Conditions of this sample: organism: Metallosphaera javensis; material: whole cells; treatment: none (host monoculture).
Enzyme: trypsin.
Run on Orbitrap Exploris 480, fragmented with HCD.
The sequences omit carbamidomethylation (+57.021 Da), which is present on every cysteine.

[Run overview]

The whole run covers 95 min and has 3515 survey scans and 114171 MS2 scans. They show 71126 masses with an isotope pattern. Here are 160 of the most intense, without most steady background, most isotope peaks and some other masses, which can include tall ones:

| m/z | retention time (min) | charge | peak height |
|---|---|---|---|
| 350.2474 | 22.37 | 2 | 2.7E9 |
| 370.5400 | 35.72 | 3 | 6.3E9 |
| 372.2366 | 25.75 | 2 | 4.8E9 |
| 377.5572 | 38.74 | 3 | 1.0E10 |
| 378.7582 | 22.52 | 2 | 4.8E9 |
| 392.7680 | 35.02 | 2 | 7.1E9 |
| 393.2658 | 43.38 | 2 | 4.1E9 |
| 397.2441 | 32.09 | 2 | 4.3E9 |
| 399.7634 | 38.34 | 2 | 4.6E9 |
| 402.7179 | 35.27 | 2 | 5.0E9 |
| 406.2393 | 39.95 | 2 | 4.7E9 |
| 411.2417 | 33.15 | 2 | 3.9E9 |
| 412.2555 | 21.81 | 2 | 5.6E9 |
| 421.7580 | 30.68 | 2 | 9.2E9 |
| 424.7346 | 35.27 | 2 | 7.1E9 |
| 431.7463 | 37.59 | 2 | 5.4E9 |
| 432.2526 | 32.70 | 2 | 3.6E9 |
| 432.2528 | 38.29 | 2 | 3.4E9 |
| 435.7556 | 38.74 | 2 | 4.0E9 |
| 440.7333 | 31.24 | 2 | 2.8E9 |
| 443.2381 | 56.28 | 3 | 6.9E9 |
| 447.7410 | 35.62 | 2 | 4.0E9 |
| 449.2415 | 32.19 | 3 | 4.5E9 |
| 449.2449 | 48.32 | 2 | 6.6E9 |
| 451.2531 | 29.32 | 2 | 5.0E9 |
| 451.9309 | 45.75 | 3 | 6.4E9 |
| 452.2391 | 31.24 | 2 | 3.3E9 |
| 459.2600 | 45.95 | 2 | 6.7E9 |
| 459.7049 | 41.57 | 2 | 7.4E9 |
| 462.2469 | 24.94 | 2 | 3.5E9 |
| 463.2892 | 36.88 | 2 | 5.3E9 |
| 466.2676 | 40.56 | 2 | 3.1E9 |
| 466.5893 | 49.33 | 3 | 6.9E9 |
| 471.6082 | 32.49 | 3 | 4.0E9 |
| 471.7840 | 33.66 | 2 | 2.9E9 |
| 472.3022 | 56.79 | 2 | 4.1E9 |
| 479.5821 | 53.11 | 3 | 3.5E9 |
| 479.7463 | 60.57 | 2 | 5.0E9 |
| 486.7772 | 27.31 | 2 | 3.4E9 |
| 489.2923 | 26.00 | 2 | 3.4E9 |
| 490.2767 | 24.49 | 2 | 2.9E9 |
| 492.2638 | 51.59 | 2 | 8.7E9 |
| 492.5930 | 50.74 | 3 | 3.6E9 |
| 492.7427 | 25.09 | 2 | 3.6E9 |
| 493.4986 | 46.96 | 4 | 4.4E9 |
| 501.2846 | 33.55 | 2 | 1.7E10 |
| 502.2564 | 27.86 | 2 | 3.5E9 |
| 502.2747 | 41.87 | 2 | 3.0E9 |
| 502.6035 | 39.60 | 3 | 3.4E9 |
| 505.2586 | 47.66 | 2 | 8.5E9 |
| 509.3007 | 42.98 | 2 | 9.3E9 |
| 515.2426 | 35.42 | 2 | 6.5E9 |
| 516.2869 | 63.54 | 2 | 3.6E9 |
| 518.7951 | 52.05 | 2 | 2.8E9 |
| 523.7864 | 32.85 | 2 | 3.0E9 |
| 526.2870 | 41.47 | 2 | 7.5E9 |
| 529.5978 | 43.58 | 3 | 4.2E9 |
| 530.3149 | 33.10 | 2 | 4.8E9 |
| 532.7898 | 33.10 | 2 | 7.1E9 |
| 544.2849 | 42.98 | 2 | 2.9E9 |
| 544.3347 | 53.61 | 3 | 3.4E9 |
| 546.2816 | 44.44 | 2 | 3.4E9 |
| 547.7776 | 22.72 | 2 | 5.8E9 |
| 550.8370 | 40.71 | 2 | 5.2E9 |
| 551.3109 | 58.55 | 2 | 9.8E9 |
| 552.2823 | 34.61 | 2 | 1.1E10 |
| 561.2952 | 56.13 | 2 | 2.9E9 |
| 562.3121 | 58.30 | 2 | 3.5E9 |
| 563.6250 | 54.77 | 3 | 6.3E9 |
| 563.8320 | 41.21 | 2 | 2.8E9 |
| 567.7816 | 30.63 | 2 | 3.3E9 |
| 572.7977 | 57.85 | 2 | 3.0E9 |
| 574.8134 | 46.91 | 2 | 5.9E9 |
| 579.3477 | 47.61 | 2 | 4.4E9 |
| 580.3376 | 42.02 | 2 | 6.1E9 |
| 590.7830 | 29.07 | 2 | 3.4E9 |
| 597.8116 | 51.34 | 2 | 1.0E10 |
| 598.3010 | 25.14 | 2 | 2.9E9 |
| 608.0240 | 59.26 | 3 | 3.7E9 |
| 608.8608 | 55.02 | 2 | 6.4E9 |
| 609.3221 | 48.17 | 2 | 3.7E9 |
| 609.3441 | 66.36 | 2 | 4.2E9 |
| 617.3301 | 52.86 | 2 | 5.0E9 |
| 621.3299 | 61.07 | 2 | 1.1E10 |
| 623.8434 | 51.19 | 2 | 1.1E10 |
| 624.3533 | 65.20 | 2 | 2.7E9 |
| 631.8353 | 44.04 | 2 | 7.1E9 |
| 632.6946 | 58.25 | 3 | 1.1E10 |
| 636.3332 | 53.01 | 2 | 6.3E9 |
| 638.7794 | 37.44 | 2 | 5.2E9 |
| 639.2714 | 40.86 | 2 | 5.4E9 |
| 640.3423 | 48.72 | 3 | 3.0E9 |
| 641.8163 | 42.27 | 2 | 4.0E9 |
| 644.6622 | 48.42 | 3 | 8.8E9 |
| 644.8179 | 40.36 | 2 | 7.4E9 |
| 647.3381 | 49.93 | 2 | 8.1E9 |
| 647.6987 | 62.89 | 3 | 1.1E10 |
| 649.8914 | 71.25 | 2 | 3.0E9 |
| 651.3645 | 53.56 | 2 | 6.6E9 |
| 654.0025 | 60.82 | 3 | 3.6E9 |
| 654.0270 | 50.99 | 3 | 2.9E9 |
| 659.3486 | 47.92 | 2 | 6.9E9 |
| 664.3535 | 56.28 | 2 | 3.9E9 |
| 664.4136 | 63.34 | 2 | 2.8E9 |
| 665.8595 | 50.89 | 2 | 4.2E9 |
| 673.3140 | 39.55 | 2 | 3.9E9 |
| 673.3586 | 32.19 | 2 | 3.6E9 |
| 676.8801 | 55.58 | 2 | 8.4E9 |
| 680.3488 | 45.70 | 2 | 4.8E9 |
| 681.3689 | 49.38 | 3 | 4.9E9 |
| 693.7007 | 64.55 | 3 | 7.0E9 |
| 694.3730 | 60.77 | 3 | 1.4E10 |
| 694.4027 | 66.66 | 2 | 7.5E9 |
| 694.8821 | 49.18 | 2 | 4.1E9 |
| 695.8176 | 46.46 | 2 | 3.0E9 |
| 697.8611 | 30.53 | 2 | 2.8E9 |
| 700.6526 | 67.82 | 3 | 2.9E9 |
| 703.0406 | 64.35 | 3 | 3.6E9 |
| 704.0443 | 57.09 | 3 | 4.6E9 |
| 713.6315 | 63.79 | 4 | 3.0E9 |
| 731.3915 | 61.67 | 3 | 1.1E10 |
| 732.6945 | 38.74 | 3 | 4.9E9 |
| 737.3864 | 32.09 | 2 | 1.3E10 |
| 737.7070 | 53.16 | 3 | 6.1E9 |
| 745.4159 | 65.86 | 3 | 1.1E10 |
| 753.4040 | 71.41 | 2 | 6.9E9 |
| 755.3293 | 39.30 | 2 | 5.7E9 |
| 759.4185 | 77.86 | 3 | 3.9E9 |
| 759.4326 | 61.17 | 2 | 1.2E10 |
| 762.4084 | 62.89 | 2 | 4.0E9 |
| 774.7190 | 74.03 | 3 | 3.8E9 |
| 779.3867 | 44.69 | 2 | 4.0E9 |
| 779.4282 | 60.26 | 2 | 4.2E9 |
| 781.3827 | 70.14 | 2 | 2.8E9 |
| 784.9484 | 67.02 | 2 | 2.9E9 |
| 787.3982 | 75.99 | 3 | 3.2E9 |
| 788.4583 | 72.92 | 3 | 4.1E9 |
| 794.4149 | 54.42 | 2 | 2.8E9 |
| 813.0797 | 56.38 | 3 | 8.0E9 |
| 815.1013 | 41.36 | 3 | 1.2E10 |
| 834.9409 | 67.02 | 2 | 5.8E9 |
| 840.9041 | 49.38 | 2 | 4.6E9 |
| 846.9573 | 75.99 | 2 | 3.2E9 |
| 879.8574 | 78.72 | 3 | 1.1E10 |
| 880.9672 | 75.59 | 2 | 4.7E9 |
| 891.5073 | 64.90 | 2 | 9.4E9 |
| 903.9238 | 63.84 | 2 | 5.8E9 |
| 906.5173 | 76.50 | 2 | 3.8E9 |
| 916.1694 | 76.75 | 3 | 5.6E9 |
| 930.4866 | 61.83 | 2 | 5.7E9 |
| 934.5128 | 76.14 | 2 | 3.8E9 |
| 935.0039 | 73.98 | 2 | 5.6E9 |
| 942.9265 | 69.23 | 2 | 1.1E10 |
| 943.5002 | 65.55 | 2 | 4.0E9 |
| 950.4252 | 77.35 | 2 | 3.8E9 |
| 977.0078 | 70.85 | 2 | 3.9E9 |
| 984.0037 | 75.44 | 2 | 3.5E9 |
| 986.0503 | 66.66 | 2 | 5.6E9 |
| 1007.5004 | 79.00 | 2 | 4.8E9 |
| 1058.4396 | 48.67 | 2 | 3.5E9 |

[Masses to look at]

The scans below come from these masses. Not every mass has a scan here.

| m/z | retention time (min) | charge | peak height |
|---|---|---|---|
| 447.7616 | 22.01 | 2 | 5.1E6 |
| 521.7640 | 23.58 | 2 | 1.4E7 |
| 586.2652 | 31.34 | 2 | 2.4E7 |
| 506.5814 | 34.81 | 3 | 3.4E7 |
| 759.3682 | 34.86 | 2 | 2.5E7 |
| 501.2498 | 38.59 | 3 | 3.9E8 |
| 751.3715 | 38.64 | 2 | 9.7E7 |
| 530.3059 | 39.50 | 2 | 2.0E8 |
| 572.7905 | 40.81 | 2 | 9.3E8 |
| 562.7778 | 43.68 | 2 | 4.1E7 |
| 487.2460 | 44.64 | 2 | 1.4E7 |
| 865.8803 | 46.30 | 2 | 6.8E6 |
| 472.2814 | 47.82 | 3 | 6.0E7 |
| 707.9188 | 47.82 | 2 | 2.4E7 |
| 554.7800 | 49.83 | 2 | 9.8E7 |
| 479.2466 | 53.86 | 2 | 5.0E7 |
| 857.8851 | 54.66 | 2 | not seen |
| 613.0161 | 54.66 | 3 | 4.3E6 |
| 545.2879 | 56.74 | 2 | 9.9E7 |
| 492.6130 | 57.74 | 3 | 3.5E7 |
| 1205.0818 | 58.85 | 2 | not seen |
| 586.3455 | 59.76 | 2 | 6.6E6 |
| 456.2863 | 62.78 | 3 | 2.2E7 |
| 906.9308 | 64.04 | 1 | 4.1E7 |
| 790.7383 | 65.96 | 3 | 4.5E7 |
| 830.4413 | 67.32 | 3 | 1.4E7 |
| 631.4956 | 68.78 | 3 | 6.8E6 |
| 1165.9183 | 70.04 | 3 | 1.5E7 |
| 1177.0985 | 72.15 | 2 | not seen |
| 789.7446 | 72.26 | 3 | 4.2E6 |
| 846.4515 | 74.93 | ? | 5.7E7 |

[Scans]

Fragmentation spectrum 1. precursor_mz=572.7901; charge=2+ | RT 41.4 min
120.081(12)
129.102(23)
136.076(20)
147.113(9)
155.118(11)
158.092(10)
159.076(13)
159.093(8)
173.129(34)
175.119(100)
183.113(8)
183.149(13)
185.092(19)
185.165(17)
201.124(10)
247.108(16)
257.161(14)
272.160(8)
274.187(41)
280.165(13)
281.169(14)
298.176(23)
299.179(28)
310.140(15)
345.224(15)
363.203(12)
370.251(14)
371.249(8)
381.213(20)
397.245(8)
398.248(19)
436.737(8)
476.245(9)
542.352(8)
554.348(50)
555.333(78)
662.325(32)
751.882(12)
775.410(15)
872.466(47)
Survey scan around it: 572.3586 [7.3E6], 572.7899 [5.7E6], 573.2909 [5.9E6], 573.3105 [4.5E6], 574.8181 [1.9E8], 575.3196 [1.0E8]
Marked peaks: 158.092 -> y1-NH3; 159.076 -> b2; 159.093 -> W immonium; 175.119 -> y1; 257.161 -> y2-NH3; 274.187 -> y2; 436.737 -> y7²⁺; 476.245 -> y4; 662.325 -> y5; 775.410 -> y6; 872.466 -> y7
Candidate peptides:
1. TGNPLWSDVR | firm

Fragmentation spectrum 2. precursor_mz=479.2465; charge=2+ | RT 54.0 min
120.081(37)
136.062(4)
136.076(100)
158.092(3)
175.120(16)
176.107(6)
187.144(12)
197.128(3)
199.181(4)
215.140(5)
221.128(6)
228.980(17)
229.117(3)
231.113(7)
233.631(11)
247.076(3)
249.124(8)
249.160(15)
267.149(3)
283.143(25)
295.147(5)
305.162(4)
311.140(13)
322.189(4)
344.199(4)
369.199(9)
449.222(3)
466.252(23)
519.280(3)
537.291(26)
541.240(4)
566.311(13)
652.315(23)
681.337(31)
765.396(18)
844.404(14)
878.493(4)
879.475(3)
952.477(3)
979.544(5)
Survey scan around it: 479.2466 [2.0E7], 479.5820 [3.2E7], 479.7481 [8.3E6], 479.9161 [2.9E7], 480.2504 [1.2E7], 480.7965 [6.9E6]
Marked peaks: 120.081 -> F immonium; 136.076 -> Y immonium; 158.092 -> y1-NH3; 175.120 -> y1; 247.076 -> int(DM); 249.160 -> a2; 305.162 -> y2-NH3; 322.189 -> y2; 566.311 -> y4; 681.337 -> y5; 844.404 -> y6
Candidate peptides:
1. LYDMIFR | firm
Likely co-fragmented peptide: YFFTIIDAPGHR, 3+, precursor 479.58. Ions: 311.140 -> b2; 369.199 -> y3; 466.252 -> y4; 537.291 -> y5; 652.315 -> y6

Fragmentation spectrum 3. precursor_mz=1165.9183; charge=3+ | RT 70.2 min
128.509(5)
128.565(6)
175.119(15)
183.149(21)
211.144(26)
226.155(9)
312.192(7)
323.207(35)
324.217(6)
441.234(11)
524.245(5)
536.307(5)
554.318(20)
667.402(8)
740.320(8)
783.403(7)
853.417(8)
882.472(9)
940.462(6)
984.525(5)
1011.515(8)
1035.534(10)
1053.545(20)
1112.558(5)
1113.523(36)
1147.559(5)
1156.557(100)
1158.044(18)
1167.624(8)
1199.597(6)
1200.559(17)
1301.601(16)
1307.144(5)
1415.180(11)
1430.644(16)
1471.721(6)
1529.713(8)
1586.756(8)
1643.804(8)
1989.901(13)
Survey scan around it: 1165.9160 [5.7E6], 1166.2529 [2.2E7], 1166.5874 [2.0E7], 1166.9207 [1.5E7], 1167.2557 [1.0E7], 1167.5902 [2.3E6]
Marked peaks: no ion series assigned
Candidate peptides: unidentified

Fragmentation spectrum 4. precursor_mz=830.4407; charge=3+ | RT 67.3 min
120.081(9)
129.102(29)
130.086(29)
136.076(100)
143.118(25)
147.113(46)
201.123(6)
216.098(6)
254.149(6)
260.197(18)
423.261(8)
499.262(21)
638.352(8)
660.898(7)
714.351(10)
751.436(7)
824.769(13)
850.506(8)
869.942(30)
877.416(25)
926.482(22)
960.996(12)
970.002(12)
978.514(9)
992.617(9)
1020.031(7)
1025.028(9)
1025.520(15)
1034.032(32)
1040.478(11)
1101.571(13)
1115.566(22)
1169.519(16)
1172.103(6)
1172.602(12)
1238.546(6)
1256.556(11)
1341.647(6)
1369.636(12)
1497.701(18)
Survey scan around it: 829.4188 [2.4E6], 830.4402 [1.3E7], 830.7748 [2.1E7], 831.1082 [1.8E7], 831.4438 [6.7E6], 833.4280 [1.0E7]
Marked peaks: 120.081 -> b2-NH3²⁺; 129.102 -> y1-H2O; 130.086 -> y1-NH3; 136.076 -> Y immonium; 147.113 -> y1; 201.123 -> int(SL); 216.098 -> int(QS); 260.197 -> y2; 423.261 -> y3; 499.262 -> b4; 638.352 -> y5; 660.898 -> y11²⁺; 714.351 -> b6; 751.436 -> y6; 824.769 -> precursor-NH3³⁺; 850.506 -> y7; 869.942 -> b14²⁺; 877.416 -> b7; 926.482 -> b15²⁺; 960.996 -> b16-H2O²⁺; 970.002 -> b16²⁺; 992.617 -> y8; 1025.028 -> b17-H2O²⁺; 1025.520 -> b17-NH3²⁺; 1034.032 -> b17²⁺; 1040.478 -> b8; 1115.566 -> b18²⁺; 1169.519 -> b9; 1172.103 -> b19²⁺; 1172.602 -> b19²⁺ 13C; 1238.546 -> b10-H2O; 1256.556 -> b10; 1341.647 -> a11; 1369.636 -> b11; 1497.701 -> b12
Candidate peptides:
1. RVQDQSYYESLQK[Methyl]VISQYIK | good

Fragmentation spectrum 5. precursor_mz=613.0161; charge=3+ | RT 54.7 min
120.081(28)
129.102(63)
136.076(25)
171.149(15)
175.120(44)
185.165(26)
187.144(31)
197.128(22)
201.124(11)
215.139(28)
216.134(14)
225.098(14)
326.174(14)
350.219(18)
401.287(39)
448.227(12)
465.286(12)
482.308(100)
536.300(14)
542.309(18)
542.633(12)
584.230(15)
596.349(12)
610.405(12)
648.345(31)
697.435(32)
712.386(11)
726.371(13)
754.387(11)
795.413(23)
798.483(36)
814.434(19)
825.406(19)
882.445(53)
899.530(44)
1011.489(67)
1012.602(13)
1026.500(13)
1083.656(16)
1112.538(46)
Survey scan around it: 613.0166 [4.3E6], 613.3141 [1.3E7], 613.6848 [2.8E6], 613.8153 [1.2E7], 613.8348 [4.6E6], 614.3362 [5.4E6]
Marked peaks: 175.120 -> y1; 185.165 -> a2; 350.219 -> b3; 465.286 -> y4-NH3; 482.308 -> y4; 610.405 -> y5; 697.435 -> y6; 754.387 -> b7; 798.483 -> y7; 899.530 -> y8; 1012.602 -> y9; 1083.656 -> y10
Candidate peptides:
1. VLHSMSVALTTSKPPLR | firm

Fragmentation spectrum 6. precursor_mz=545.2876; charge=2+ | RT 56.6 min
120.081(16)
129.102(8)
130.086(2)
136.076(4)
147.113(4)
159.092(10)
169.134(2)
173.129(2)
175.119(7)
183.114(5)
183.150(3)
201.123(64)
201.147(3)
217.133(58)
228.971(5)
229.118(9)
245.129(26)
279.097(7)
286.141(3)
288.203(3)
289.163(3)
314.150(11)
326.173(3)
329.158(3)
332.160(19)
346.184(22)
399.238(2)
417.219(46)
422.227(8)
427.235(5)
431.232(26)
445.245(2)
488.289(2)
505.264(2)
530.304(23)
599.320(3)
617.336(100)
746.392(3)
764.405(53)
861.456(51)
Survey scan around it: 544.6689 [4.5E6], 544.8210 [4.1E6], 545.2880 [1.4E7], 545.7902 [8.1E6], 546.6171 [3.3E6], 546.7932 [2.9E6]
Marked peaks: 120.081 -> F immonium; 175.119 -> y1; 201.123 -> a2; 217.133 -> int(PF-CO); 229.118 -> b2; 245.129 -> int(PF); 289.163 -> y3; 314.150 -> int(PFS-H2O); 326.173 -> b3; 329.158 -> y4-NH3; 332.160 -> int(PFS); 346.184 -> y4; 417.219 -> y5; 422.227 -> y9-H2O²⁺; 431.232 -> y9²⁺; 445.245 -> int(LPFS); 530.304 -> y6; 599.320 -> y7-H2O; 617.336 -> y7; 746.392 -> y8-H2O; 764.405 -> y8; 861.456 -> y9
Candidate peptides:
1. DLPFSIAGGGR | firm

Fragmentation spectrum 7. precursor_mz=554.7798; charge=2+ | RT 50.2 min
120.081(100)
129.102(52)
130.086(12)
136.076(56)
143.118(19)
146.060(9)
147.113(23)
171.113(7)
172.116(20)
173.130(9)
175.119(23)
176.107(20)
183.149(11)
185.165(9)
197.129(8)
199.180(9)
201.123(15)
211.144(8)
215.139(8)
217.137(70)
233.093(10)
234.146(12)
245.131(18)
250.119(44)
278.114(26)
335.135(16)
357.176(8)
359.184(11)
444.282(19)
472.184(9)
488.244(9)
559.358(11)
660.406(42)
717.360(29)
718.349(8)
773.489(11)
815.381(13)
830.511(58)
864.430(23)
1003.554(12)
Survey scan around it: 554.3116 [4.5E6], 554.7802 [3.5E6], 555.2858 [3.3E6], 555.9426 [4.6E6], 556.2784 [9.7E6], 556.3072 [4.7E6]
Marked peaks: 120.081 -> F immonium; 129.102 -> y1-H2O; 130.086 -> y1-NH3; 147.113 -> y1; 217.137 -> a2; 245.131 -> b2; 359.184 -> y6²⁺; 472.184 -> int(PENM); 717.360 -> y6; 864.430 -> y7
Candidate peptides:
1. MIFPENMVK | good

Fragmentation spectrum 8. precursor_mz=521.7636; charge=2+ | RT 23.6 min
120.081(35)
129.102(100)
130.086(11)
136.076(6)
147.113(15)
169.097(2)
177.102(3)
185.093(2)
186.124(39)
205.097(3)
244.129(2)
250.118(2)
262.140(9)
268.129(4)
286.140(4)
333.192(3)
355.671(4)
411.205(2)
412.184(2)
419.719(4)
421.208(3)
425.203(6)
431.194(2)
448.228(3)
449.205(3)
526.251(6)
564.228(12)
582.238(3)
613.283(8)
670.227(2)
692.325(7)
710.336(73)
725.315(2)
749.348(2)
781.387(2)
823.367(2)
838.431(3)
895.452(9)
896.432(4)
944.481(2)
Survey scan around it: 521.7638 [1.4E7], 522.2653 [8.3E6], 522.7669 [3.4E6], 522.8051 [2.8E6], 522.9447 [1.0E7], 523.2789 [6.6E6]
Marked peaks: 120.081 -> F immonium; 129.102 -> y1-H2O; 130.086 -> y1-NH3; 136.076 -> Y immonium; 147.113 -> y1; 177.102 -> a2; 185.093 -> int(PS); 186.124 -> int(GK); 205.097 -> b2; 244.129 -> y2-H2O; 262.140 -> y2; 268.129 -> int(PST-H2O); 286.140 -> int(PST); 333.192 -> b3; 355.671 -> y6²⁺; 411.205 -> y7-NH3²⁺; 419.719 -> y7²⁺; 425.203 -> y3; 448.228 -> y8²⁺; 449.205 -> int(PSTY); 526.251 -> y4; 564.228 -> int(PSTYD); 613.283 -> y5; 692.325 -> y6-H2O; 710.336 -> y6; 781.387 -> b7; 838.431 -> y7; 895.452 -> y8
Candidate peptides:
1. FGKPSTYDK | firm

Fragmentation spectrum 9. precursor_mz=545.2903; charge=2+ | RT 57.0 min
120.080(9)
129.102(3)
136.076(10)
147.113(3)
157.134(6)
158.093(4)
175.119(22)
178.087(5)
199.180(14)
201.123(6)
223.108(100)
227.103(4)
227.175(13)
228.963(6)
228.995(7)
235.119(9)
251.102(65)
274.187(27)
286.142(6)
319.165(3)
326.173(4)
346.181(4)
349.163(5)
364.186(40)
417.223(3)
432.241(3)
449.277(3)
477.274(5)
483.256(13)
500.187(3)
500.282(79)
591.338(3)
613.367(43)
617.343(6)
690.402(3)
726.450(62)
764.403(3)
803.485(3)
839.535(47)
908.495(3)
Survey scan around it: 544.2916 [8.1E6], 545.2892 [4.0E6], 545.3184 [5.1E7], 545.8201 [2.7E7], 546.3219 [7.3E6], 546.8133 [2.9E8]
Same precursor as scan 6 and at about the same time. Shared peaks include that scan's b3, y1, y4, y5, y7 and y8.
Marked peaks: 120.080 -> F immonium; 158.093 -> y1-NH3; 175.119 -> y1; 201.123 -> a2; 326.173 -> b3; 346.181 -> y4; 417.223 -> y5; 617.343 -> y7; 764.403 -> y8
Candidate peptides:
1. DLPFSIAGGGR | good

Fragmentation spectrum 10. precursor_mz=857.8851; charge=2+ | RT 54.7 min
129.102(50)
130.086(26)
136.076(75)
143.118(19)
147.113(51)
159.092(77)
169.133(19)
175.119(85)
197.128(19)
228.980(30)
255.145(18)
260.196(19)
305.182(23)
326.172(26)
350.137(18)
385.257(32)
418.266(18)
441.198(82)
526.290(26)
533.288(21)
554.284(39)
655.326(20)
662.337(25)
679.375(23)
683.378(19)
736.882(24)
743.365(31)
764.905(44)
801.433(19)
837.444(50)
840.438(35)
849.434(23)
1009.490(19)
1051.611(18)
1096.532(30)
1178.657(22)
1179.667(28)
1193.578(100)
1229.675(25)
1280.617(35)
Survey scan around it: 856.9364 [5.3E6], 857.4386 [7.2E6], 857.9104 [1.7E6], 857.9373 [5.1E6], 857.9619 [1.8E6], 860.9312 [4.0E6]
Marked peaks: 136.076 -> Y immonium; 175.119 -> y1; 837.444 -> y7; 1009.490 -> y9; 1096.532 -> y10; 1193.578 -> y11; 1280.617 -> y12
Candidate peptides:
1. DSMTSPSGDGIYDTLR | good

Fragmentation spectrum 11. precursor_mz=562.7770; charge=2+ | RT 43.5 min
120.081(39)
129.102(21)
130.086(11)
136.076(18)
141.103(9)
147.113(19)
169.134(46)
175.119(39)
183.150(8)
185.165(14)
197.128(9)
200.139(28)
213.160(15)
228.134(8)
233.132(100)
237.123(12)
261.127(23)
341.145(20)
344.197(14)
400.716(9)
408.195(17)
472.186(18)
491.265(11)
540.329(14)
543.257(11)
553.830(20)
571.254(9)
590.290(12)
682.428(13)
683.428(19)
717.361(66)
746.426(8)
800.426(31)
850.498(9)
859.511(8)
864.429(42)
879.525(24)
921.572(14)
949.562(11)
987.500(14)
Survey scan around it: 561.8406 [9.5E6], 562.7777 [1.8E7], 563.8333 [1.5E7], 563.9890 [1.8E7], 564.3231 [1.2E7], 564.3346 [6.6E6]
Relative to scan 7, the neutral mass is about 15.99 Da heavier. Shared peaks include that scan's y1, y6 and y7. Moved by the same mass: scan 7's b2 to 261.127.
Marked peaks: 120.081 -> F immonium; 129.102 -> y1-H2O; 130.086 -> y1-NH3; 147.113 -> y1; 197.128 -> b2-CH4SO; 233.132 -> a2; 261.127 -> b2; 341.145 -> int(PEN); 344.197 -> b3-CH4SO; 408.195 -> b3; 472.186 -> int(PENM); 491.265 -> y4; 571.254 -> int(PENMV); 717.361 -> y6; 864.429 -> y7
Candidate peptides:
1. M[Oxidation]IFPENMVK | firm

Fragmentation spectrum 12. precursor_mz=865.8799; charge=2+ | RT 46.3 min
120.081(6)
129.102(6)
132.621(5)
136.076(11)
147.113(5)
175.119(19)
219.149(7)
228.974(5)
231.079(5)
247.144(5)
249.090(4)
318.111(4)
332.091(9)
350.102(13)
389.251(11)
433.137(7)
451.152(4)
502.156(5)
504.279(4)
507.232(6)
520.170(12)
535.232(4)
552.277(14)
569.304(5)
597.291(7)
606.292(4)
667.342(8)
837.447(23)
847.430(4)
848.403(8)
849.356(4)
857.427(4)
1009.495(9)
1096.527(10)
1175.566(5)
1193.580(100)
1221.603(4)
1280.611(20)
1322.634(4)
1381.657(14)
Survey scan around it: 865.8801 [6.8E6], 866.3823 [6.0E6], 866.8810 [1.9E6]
Compared with scan 10, this peptide measures about 15.99 Da heavier. Shared peaks include scan 10's y1, y7, y9, y10, y11 and y12.
Marked peaks: 136.076 -> Y immonium; 175.119 -> y1; 231.079 -> int(M[Oxidation]T-H2O); 249.090 -> int(M[Oxidation]T); 332.091 -> b3-H2O; 350.102 -> b3; 389.251 -> y3; 433.137 -> b4-H2O; 451.152 -> b4; 504.279 -> y4; 520.170 -> b5-H2O; 597.291 -> y11²⁺; 667.342 -> y5; 837.447 -> y7; 1009.495 -> y9; 1096.527 -> y10; 1175.566 -> y11-H2O; 1193.580 -> y11; 1280.611 -> y12; 1381.657 -> y13
Candidate peptides:
1. DSM[Oxidation]TSPSGDGIYDTLR | firm

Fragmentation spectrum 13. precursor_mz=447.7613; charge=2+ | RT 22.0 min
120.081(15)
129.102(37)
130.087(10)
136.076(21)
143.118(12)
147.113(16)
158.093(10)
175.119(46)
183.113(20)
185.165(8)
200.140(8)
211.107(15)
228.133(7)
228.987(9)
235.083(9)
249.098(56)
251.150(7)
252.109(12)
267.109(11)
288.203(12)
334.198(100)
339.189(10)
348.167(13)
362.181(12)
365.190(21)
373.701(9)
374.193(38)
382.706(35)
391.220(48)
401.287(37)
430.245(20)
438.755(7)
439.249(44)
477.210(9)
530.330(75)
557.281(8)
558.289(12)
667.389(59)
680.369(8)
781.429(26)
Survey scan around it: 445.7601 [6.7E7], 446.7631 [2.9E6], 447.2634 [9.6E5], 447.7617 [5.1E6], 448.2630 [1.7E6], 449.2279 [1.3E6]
Marked peaks: 158.093 -> y1-NH3; 175.119 -> y1; 251.150 -> b2; 288.203 -> y2; 362.181 -> b3-H2O; 382.706 -> y6-NH3²⁺; 391.220 -> y6²⁺; 438.755 -> precursor-H2O²⁺; 439.249 -> precursor-NH3²⁺; 781.429 -> y6
Candidate peptides:
1. IHEINLR | good

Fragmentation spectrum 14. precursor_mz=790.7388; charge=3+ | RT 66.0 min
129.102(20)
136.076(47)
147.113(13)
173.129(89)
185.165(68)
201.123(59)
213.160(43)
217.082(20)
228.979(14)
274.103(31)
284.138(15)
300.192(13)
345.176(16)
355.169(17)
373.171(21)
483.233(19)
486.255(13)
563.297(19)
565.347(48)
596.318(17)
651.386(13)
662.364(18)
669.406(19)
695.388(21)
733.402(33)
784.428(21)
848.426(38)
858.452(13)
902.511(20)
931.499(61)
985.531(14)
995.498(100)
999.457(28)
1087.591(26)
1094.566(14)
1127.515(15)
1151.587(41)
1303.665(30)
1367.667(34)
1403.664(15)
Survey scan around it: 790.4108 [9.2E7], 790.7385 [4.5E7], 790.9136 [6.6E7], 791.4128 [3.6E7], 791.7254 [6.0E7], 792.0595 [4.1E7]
Marked peaks: 129.102 -> y1-H2O; 136.076 -> Y immonium; 147.113 -> y1; 173.129 -> a2; 201.123 -> b2; 483.233 -> int(PWAQ); 565.347 -> y5; 596.318 -> int(PWAQL); 662.364 -> y6-H2O; 695.388 -> int(PWAQLV); 999.457 -> y9; 1127.515 -> y10; 1403.664 -> y12
Candidate peptides:
1. SIAPWAQLVYIQGDM[Oxidation]DPHALK as its M+1 isotope | good

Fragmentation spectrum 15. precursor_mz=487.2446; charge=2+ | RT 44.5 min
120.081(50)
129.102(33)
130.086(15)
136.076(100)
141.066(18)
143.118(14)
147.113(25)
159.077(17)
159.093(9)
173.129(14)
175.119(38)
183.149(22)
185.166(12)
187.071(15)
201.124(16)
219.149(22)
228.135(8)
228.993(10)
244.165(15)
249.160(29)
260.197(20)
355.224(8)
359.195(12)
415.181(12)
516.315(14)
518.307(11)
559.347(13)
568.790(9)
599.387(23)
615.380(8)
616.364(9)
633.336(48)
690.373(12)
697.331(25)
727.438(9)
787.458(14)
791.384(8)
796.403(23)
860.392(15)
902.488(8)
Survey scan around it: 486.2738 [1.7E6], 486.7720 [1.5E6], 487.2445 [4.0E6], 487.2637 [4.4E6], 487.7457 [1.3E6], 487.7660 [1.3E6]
Compared with scan 2, this peptide measures about 16.00 Da heavier. Recurring here: that scan's y1. Moved by the same mass: that scan's y5 to 697.331, y6 to 860.392.
Marked peaks: 120.081 -> F immonium; 136.076 -> Y immonium; 175.119 -> y1; 249.160 -> a2; 518.307 -> y4-CH4SO; 633.336 -> y5-CH4SO; 697.331 -> y5; 796.403 -> y6-CH4SO; 860.392 -> y6
Candidate peptides:
1. LYDM[Oxidation]IFR | good
Likely co-fragmented peptide: ADDIDAIIK, 2+, precursor 487.26. Ions: 147.113 -> y1; 187.071 -> b2; 260.197 -> y2; 415.181 -> b4; 559.347 -> y5; 787.458 -> y7; 902.488 -> y8

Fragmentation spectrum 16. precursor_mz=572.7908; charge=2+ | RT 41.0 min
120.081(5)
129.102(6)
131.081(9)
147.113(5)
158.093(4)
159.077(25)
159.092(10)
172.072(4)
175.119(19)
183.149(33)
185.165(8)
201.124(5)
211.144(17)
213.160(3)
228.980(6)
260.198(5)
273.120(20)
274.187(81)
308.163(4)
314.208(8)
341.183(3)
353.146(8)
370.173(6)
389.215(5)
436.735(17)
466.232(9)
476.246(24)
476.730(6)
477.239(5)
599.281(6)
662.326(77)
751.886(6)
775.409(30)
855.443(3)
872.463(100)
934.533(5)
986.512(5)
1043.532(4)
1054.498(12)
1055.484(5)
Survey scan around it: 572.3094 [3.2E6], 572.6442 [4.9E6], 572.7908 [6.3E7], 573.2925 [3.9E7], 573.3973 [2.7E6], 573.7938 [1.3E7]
Same precursor as scan 1 and at about the same time. Recurring here: scan 1's b2, y1, y2, y4, y5, y6, y7 and y7²⁺.
Marked peaks: 131.081 -> a2; 158.093 -> y1-NH3; 159.077 -> b2; 159.092 -> W immonium; 172.072 -> int(GN); 175.119 -> y1; 183.149 -> int(PL-CO); 211.144 -> int(PL); 273.120 -> b3; 274.187 -> y2; 353.146 -> b4-NH3; 370.173 -> b4; 389.215 -> y3; 436.735 -> y7²⁺; 466.232 -> b5-NH3; 476.246 -> y4; 599.281 -> int(PLWSD); 662.326 -> y5; 775.409 -> y6; 855.443 -> y7-NH3; 872.463 -> y7; 986.512 -> y8; 1043.532 -> y9
Candidate peptides:
1. TGNPLWSDVR | firm

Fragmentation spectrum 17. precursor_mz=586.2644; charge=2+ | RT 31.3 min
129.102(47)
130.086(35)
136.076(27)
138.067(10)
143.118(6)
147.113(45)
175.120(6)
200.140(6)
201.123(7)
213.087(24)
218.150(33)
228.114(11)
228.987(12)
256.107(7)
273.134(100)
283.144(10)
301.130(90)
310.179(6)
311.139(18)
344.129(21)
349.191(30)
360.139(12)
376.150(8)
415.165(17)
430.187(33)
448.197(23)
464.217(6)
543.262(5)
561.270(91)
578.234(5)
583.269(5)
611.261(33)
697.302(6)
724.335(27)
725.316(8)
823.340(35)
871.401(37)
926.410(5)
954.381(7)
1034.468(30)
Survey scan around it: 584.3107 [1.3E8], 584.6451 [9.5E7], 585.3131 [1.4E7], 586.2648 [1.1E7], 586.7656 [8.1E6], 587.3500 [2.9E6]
Marked peaks: 129.102 -> y1-H2O; 130.086 -> y1-NH3; 136.076 -> Y immonium; 147.113 -> y1; 200.140 -> y2-H2O; 201.123 -> y2-NH3; 213.087 -> int(PD); 218.150 -> y2; 273.134 -> a2; 283.144 -> int(YF-CO); 301.130 -> b2; 311.139 -> int(YF); 344.129 -> int(PDM); 349.191 -> y3; 376.150 -> int(YPD); 415.165 -> int(PDMA); 430.187 -> b3-H2O; 448.197 -> b3; 464.217 -> y4; 543.262 -> y5-H2O; 561.270 -> y5; 583.269 -> a4; 611.261 -> b4; 724.335 -> y6; 823.340 -> b6; 871.401 -> y7; 954.381 -> b7; 1034.468 -> y8
Candidate peptides:
1. HYFYPDMAK | firm

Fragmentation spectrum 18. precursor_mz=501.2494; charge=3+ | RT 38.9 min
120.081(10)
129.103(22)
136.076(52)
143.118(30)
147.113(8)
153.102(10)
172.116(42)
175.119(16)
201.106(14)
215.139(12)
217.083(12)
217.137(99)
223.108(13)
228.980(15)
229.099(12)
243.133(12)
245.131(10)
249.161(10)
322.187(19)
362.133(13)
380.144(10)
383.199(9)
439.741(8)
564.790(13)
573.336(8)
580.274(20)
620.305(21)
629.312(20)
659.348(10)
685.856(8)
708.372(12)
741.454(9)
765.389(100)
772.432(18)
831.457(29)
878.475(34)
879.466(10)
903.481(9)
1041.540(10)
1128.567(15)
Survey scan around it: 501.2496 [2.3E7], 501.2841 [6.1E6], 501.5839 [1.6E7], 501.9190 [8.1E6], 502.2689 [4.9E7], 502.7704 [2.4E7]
Marked peaks: no ion series assigned
Candidate peptides: no reliable match

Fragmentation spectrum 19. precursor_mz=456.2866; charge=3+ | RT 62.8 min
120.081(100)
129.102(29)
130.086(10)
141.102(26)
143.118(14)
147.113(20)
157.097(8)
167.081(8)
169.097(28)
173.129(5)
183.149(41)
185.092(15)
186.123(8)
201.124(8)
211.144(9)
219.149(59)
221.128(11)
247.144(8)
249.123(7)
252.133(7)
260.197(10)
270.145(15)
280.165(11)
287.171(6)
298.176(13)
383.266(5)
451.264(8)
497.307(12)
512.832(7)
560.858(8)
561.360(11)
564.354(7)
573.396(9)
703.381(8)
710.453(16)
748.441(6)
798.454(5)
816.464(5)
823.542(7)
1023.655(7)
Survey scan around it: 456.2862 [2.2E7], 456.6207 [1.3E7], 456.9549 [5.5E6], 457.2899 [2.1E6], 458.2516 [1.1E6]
Marked peaks: 120.081 -> F immonium; 129.102 -> y1-H2O; 130.086 -> y1-NH3; 147.113 -> y1; 157.097 -> int(PS-CO); 167.081 -> int(PS-H2O); 173.129 -> int(SL-CO); 185.092 -> int(PS); 201.124 -> int(SL); 219.149 -> a2; 247.144 -> b2; 260.197 -> y2; 280.165 -> int(PSL-H2O); 298.176 -> int(PSL); 451.264 -> int(SLIH); 560.858 -> y10²⁺; 561.360 -> y10²⁺ 13C; 573.396 -> y5; 710.453 -> y6; 823.542 -> y7; 1023.655 -> y9
Candidate peptides:
1. VFPSLIHSLLLK | firm

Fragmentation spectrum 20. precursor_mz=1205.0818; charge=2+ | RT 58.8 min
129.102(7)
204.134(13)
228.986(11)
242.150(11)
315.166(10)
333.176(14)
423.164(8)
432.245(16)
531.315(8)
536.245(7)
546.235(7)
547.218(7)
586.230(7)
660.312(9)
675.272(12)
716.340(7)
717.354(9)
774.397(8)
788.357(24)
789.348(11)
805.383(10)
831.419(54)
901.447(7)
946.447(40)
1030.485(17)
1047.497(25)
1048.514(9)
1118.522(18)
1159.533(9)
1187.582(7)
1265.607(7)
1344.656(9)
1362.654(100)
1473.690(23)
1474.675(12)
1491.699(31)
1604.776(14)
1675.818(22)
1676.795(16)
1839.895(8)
Marked peaks: 129.102 -> y1-H2O; 204.134 -> y2; 242.150 -> b2; 315.166 -> y3-H2O; 333.176 -> y3; 432.245 -> y4; 531.315 -> y5; 716.340 -> b7-H2O; 774.397 -> y8; 788.357 -> b8-NH3; 805.383 -> b8; 831.419 -> y9; 901.447 -> b9-NH3; 946.447 -> y10; 1030.485 -> b10-NH3; 1047.497 -> b10; 1118.522 -> y12; 1265.607 -> y13; 1344.656 -> b13-H2O; 1362.654 -> b13; 1473.690 -> y15-H2O; 1474.675 -> y15-NH3; 1491.699 -> y15; 1604.776 -> y16; 1675.818 -> y17
Candidate peptides:
1. IQGGNTYAIEPFATDGGGEVVEGK | firm

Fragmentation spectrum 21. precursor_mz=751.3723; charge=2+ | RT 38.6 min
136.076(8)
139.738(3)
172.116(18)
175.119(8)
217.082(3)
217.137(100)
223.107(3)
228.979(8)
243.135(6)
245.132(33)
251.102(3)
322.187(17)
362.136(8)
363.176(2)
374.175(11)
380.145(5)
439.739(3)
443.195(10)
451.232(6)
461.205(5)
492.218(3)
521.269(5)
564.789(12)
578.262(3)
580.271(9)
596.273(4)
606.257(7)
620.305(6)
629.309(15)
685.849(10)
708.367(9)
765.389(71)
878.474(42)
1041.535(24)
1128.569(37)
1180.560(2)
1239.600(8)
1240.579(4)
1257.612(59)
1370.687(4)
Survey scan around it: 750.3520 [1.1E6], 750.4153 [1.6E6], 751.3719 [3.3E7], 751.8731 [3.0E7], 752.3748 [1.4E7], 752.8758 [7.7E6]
Marked peaks: no ion series assigned
Candidate peptides: unassigned

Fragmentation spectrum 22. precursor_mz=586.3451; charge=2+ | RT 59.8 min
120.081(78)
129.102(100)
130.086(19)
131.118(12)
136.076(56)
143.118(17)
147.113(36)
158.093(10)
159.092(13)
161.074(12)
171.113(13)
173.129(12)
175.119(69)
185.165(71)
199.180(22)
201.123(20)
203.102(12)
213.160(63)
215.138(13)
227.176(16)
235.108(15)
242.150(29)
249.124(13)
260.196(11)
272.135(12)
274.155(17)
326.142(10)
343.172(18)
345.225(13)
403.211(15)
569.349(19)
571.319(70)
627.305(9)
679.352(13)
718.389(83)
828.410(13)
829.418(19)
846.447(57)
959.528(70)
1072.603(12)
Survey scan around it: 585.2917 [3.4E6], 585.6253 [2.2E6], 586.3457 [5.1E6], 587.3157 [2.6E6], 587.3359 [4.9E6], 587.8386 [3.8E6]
Marked peaks: 120.081 -> F immonium; 143.118 -> int(GL-CO); 158.093 -> y1-NH3; 171.113 -> int(GL); 175.119 -> y1; 185.165 -> a2; 199.180 -> int(LL-CO); 213.160 -> b2; 227.176 -> int(LL); 242.150 -> int(LQ); 345.225 -> y3; 571.319 -> y5; 718.389 -> y6; 829.418 -> y7-NH3; 846.447 -> y7; 959.528 -> y8
Candidate peptides:
1. VLLQFPEGLR | firm

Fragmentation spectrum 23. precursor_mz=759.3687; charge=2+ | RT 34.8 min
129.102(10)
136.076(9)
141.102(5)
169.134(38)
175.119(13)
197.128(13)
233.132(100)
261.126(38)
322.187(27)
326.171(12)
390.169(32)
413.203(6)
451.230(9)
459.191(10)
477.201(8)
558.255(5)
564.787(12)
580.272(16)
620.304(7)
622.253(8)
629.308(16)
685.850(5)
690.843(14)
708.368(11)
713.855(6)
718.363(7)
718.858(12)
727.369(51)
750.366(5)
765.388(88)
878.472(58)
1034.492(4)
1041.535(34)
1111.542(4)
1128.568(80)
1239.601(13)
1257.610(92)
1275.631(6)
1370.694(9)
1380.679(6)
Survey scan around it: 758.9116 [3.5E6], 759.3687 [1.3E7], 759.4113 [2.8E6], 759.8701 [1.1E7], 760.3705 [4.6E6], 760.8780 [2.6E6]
Marked peaks: no ion series assigned
Candidate peptides: no reliable match

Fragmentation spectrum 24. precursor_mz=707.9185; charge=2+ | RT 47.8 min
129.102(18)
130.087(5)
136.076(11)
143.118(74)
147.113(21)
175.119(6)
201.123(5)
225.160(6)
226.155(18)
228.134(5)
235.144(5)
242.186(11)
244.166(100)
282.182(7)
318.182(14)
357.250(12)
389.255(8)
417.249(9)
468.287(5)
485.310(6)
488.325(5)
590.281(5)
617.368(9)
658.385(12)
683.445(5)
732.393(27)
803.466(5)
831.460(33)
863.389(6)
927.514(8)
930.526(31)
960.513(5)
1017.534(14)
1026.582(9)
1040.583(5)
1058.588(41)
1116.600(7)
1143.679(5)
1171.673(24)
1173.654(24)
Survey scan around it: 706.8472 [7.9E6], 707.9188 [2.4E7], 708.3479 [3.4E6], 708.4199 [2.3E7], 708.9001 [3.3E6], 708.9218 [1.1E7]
Marked peaks: 129.102 -> y1-H2O; 130.087 -> y1-NH3; 147.113 -> y1; 225.160 -> b2-NH3; 226.155 -> y2-H2O; 228.134 -> int(VQ); 242.186 -> b2; 244.166 -> y2; 357.250 -> y3; 389.255 -> b3; 485.310 -> y4; 488.325 -> b4; 617.368 -> b5; 658.385 -> y11²⁺; 683.445 -> y6; 732.393 -> b6; 803.466 -> a7; 831.460 -> b7; 927.514 -> y8; 930.526 -> b8; 1026.582 -> y9; 1040.583 -> b9-H2O; 1058.588 -> b9; 1143.679 -> a10; 1171.673 -> b10; 1173.654 -> y10
Candidate peptides:
1. VK[Methyl]FVEDVVQLPK | good

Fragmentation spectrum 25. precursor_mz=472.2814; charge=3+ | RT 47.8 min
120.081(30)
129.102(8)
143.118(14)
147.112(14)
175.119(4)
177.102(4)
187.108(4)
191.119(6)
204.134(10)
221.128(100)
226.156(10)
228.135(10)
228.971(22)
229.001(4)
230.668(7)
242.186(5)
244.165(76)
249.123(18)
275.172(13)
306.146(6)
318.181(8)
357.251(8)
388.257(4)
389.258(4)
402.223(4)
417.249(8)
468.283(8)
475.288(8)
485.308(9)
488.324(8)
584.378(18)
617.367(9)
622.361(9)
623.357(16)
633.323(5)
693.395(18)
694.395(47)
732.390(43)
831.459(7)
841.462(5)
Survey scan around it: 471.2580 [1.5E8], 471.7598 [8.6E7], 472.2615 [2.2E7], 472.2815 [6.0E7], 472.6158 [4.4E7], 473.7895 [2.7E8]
The same neutral mass as scan 24, at another charge and at about the same time. Shared peaks include scan 24's b4, b5, b6, b7, y1, y2, y3 and y4.
Marked peaks: 120.081 -> F immonium; 129.102 -> y1-H2O; 147.112 -> y1; 226.156 -> y2-H2O; 242.186 -> b2; 244.165 -> y2; 357.251 -> y3; 389.258 -> b3; 468.283 -> y4-NH3; 485.308 -> y4; 488.324 -> b4; 584.378 -> y5; 617.367 -> b5; 732.390 -> b6; 831.459 -> b7
Candidate peptides:
1. VK[Methyl]FVEDVVQLPK | good

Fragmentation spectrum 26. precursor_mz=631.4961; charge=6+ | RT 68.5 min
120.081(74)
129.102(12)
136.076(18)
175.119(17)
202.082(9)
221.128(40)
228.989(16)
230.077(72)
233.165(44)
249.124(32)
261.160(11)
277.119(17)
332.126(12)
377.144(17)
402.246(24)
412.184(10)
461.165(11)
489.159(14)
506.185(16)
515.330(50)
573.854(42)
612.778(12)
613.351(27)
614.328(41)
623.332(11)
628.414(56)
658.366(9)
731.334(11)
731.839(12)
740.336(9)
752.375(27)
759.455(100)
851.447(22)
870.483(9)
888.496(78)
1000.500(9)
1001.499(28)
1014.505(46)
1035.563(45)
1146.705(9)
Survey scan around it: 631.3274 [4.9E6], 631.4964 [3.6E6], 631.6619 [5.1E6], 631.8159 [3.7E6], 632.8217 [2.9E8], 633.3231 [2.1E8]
Marked peaks: no ion series assigned
Candidate peptides: no peptide assigned

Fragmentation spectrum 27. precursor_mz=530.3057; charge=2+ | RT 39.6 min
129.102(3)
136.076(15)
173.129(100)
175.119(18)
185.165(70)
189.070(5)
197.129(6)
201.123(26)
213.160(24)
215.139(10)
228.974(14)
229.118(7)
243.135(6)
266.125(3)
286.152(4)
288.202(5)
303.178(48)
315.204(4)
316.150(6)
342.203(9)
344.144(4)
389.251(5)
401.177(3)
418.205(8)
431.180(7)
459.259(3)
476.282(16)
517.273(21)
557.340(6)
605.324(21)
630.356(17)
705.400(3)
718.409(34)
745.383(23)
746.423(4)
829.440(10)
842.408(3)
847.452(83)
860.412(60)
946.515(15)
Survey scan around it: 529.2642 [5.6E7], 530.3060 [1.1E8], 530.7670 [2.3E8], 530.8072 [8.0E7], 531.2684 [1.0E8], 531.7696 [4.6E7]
Marked peaks: 175.119 -> y1; 185.165 -> a2; 197.129 -> int(TI-H2O); 201.123 -> int(VE-CO); 213.160 -> b2; 215.139 -> int(TI); 229.118 -> int(VE); 243.135 -> int(EL); 288.202 -> y2; 342.203 -> b3; 389.251 -> y3; 459.259 -> y4-NH3; 476.282 -> y4; 605.324 -> y5; 718.409 -> y6; 829.440 -> y7-H2O; 847.452 -> y7; 946.515 -> y8
Candidate peptides:
1. LVELESTIR | firm

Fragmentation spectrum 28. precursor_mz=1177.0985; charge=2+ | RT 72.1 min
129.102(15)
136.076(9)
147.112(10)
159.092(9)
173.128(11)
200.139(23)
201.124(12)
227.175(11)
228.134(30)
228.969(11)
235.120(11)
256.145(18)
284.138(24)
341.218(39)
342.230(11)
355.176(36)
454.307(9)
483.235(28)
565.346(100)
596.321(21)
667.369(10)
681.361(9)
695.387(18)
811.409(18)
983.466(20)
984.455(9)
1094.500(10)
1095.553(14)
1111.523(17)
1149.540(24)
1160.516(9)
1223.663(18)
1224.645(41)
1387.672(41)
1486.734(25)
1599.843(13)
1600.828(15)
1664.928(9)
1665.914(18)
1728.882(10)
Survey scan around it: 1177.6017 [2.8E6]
Marked peaks: 129.102 -> y1-H2O; 136.076 -> Y immonium; 147.112 -> y1; 159.092 -> W immonium; 173.128 -> a2; 201.124 -> b2; 341.218 -> int(QLV); 355.176 -> int(APW); 483.235 -> int(PWAQ); 565.346 -> y5; 596.321 -> int(PWAQL); 695.387 -> int(PWAQLV); 811.409 -> y7; 983.466 -> y9; 1094.500 -> y10-NH3; 1095.553 -> b20-NH3²⁺; 1111.523 -> y10; 1387.672 -> y12; 1486.734 -> y13; 1599.843 -> y14
Candidate peptides:
1. SIAPWAQLVYIQGDMDPHALK | good

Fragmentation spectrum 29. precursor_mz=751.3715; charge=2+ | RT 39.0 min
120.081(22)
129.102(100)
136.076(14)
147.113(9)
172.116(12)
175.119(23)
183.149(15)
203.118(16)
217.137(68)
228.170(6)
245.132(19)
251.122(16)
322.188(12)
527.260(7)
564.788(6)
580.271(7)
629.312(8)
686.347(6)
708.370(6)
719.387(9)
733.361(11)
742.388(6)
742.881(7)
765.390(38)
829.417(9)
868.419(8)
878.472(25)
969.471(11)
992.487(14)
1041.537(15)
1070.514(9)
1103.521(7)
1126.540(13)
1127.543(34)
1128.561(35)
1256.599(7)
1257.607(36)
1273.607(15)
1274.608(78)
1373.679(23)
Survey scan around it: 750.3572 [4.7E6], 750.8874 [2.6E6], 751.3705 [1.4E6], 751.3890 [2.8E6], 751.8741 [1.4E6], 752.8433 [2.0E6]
Marked peaks: no ion series assigned
Candidate peptides: no peptide assigned

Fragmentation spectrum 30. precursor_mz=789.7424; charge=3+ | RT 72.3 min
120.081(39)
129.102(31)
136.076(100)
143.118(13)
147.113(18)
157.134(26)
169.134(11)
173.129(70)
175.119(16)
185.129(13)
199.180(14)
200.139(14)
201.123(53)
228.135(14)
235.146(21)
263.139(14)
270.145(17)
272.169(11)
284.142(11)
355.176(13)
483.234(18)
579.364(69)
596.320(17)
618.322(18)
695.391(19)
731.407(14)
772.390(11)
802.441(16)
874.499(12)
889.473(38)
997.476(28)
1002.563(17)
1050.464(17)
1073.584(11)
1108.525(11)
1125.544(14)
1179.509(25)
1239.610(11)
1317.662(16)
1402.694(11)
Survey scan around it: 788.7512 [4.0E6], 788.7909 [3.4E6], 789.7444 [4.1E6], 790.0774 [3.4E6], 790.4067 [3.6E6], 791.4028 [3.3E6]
Marked peaks: no ion series assigned
Candidate peptides: no reliable match

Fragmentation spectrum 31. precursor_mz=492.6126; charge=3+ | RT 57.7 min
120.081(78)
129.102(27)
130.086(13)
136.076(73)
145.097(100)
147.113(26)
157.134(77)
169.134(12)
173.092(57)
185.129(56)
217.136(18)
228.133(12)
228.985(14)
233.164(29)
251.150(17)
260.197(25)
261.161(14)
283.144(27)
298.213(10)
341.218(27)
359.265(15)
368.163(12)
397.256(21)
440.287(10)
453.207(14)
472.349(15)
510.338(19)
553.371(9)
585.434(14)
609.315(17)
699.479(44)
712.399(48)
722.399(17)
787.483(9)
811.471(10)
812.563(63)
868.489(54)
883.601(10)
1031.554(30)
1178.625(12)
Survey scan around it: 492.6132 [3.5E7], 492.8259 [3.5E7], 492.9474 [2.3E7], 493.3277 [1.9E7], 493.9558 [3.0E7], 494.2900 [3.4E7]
Marked peaks: 120.081 -> F immonium; 129.102 -> y1-H2O; 130.086 -> y1-NH3; 136.076 -> Y immonium; 147.113 -> y1; 157.134 -> a2; 185.129 -> b2; 233.164 -> int(IF-CO); 251.150 -> int(IH); 260.197 -> y2; 261.161 -> int(IF); 298.213 -> b3; 368.163 -> int(FYG); 397.256 -> y3; 453.207 -> int(SDIH); 510.338 -> y4; 712.399 -> y6; 811.471 -> y7; 868.489 -> y8; 1031.554 -> y9; 1178.625 -> y10
Candidate peptides:
1. IAIFYGVSDIHLK | firm

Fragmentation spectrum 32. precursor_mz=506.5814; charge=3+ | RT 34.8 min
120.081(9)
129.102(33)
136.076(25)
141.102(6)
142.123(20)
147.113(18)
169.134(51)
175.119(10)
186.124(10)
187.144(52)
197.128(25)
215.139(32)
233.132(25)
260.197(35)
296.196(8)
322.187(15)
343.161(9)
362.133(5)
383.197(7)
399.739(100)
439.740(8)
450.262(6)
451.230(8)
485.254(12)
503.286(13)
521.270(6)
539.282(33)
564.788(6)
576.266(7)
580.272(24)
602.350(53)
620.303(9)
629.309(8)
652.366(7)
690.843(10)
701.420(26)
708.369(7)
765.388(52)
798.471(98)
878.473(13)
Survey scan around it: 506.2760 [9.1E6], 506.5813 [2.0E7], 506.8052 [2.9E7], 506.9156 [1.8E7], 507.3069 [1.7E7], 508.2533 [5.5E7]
Marked peaks: no ion series assigned
Candidate peptides: no confident match

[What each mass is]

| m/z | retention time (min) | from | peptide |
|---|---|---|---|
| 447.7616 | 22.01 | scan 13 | IHEINLR |
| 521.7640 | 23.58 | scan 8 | FGKPSTYDK |
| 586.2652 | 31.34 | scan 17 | HYFYPDMAK |
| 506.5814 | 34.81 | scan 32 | unlabelled |
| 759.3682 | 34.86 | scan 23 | unlabelled |
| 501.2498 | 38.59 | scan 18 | unlabelled |
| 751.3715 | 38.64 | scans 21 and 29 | unlabelled |
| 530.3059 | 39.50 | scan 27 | LVELESTIR |
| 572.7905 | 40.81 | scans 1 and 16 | TGNPLWSDVR |
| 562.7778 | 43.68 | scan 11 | M[Oxidation]IFPENMVK |
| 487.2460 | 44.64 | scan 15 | LYDM[Oxidation]IFR |
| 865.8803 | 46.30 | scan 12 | DSM[Oxidation]TSPSGDGIYDTLR |
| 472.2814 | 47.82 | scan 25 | VK[Methyl]FVEDVVQLPK |
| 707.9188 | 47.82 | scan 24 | VK[Methyl]FVEDVVQLPK |
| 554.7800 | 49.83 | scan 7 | MIFPENMVK |
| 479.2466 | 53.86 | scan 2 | LYDMIFR |
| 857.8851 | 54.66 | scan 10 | DSMTSPSGDGIYDTLR |
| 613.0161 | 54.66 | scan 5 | VLHSMSVALTTSKPPLR |
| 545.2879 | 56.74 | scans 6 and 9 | DLPFSIAGGGR |
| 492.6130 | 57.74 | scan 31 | IAIFYGVSDIHLK |
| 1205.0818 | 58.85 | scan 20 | IQGGNTYAIEPFATDGGGEVVEGK |
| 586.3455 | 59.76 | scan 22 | VLLQFPEGLR |
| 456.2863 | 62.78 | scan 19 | VFPSLIHSLLLK |
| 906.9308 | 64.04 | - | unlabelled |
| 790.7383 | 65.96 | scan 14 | SIAPWAQLVYIQGDM[Oxidation]DPHALK as its M+1 isotope |
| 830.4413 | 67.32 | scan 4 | RVQDQSYYESLQK[Methyl]VISQYIK |
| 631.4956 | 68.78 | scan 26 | unlabelled |
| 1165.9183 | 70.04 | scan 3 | unlabelled |
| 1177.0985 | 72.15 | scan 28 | SIAPWAQLVYIQGDMDPHALK |
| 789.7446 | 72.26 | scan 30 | unlabelled |
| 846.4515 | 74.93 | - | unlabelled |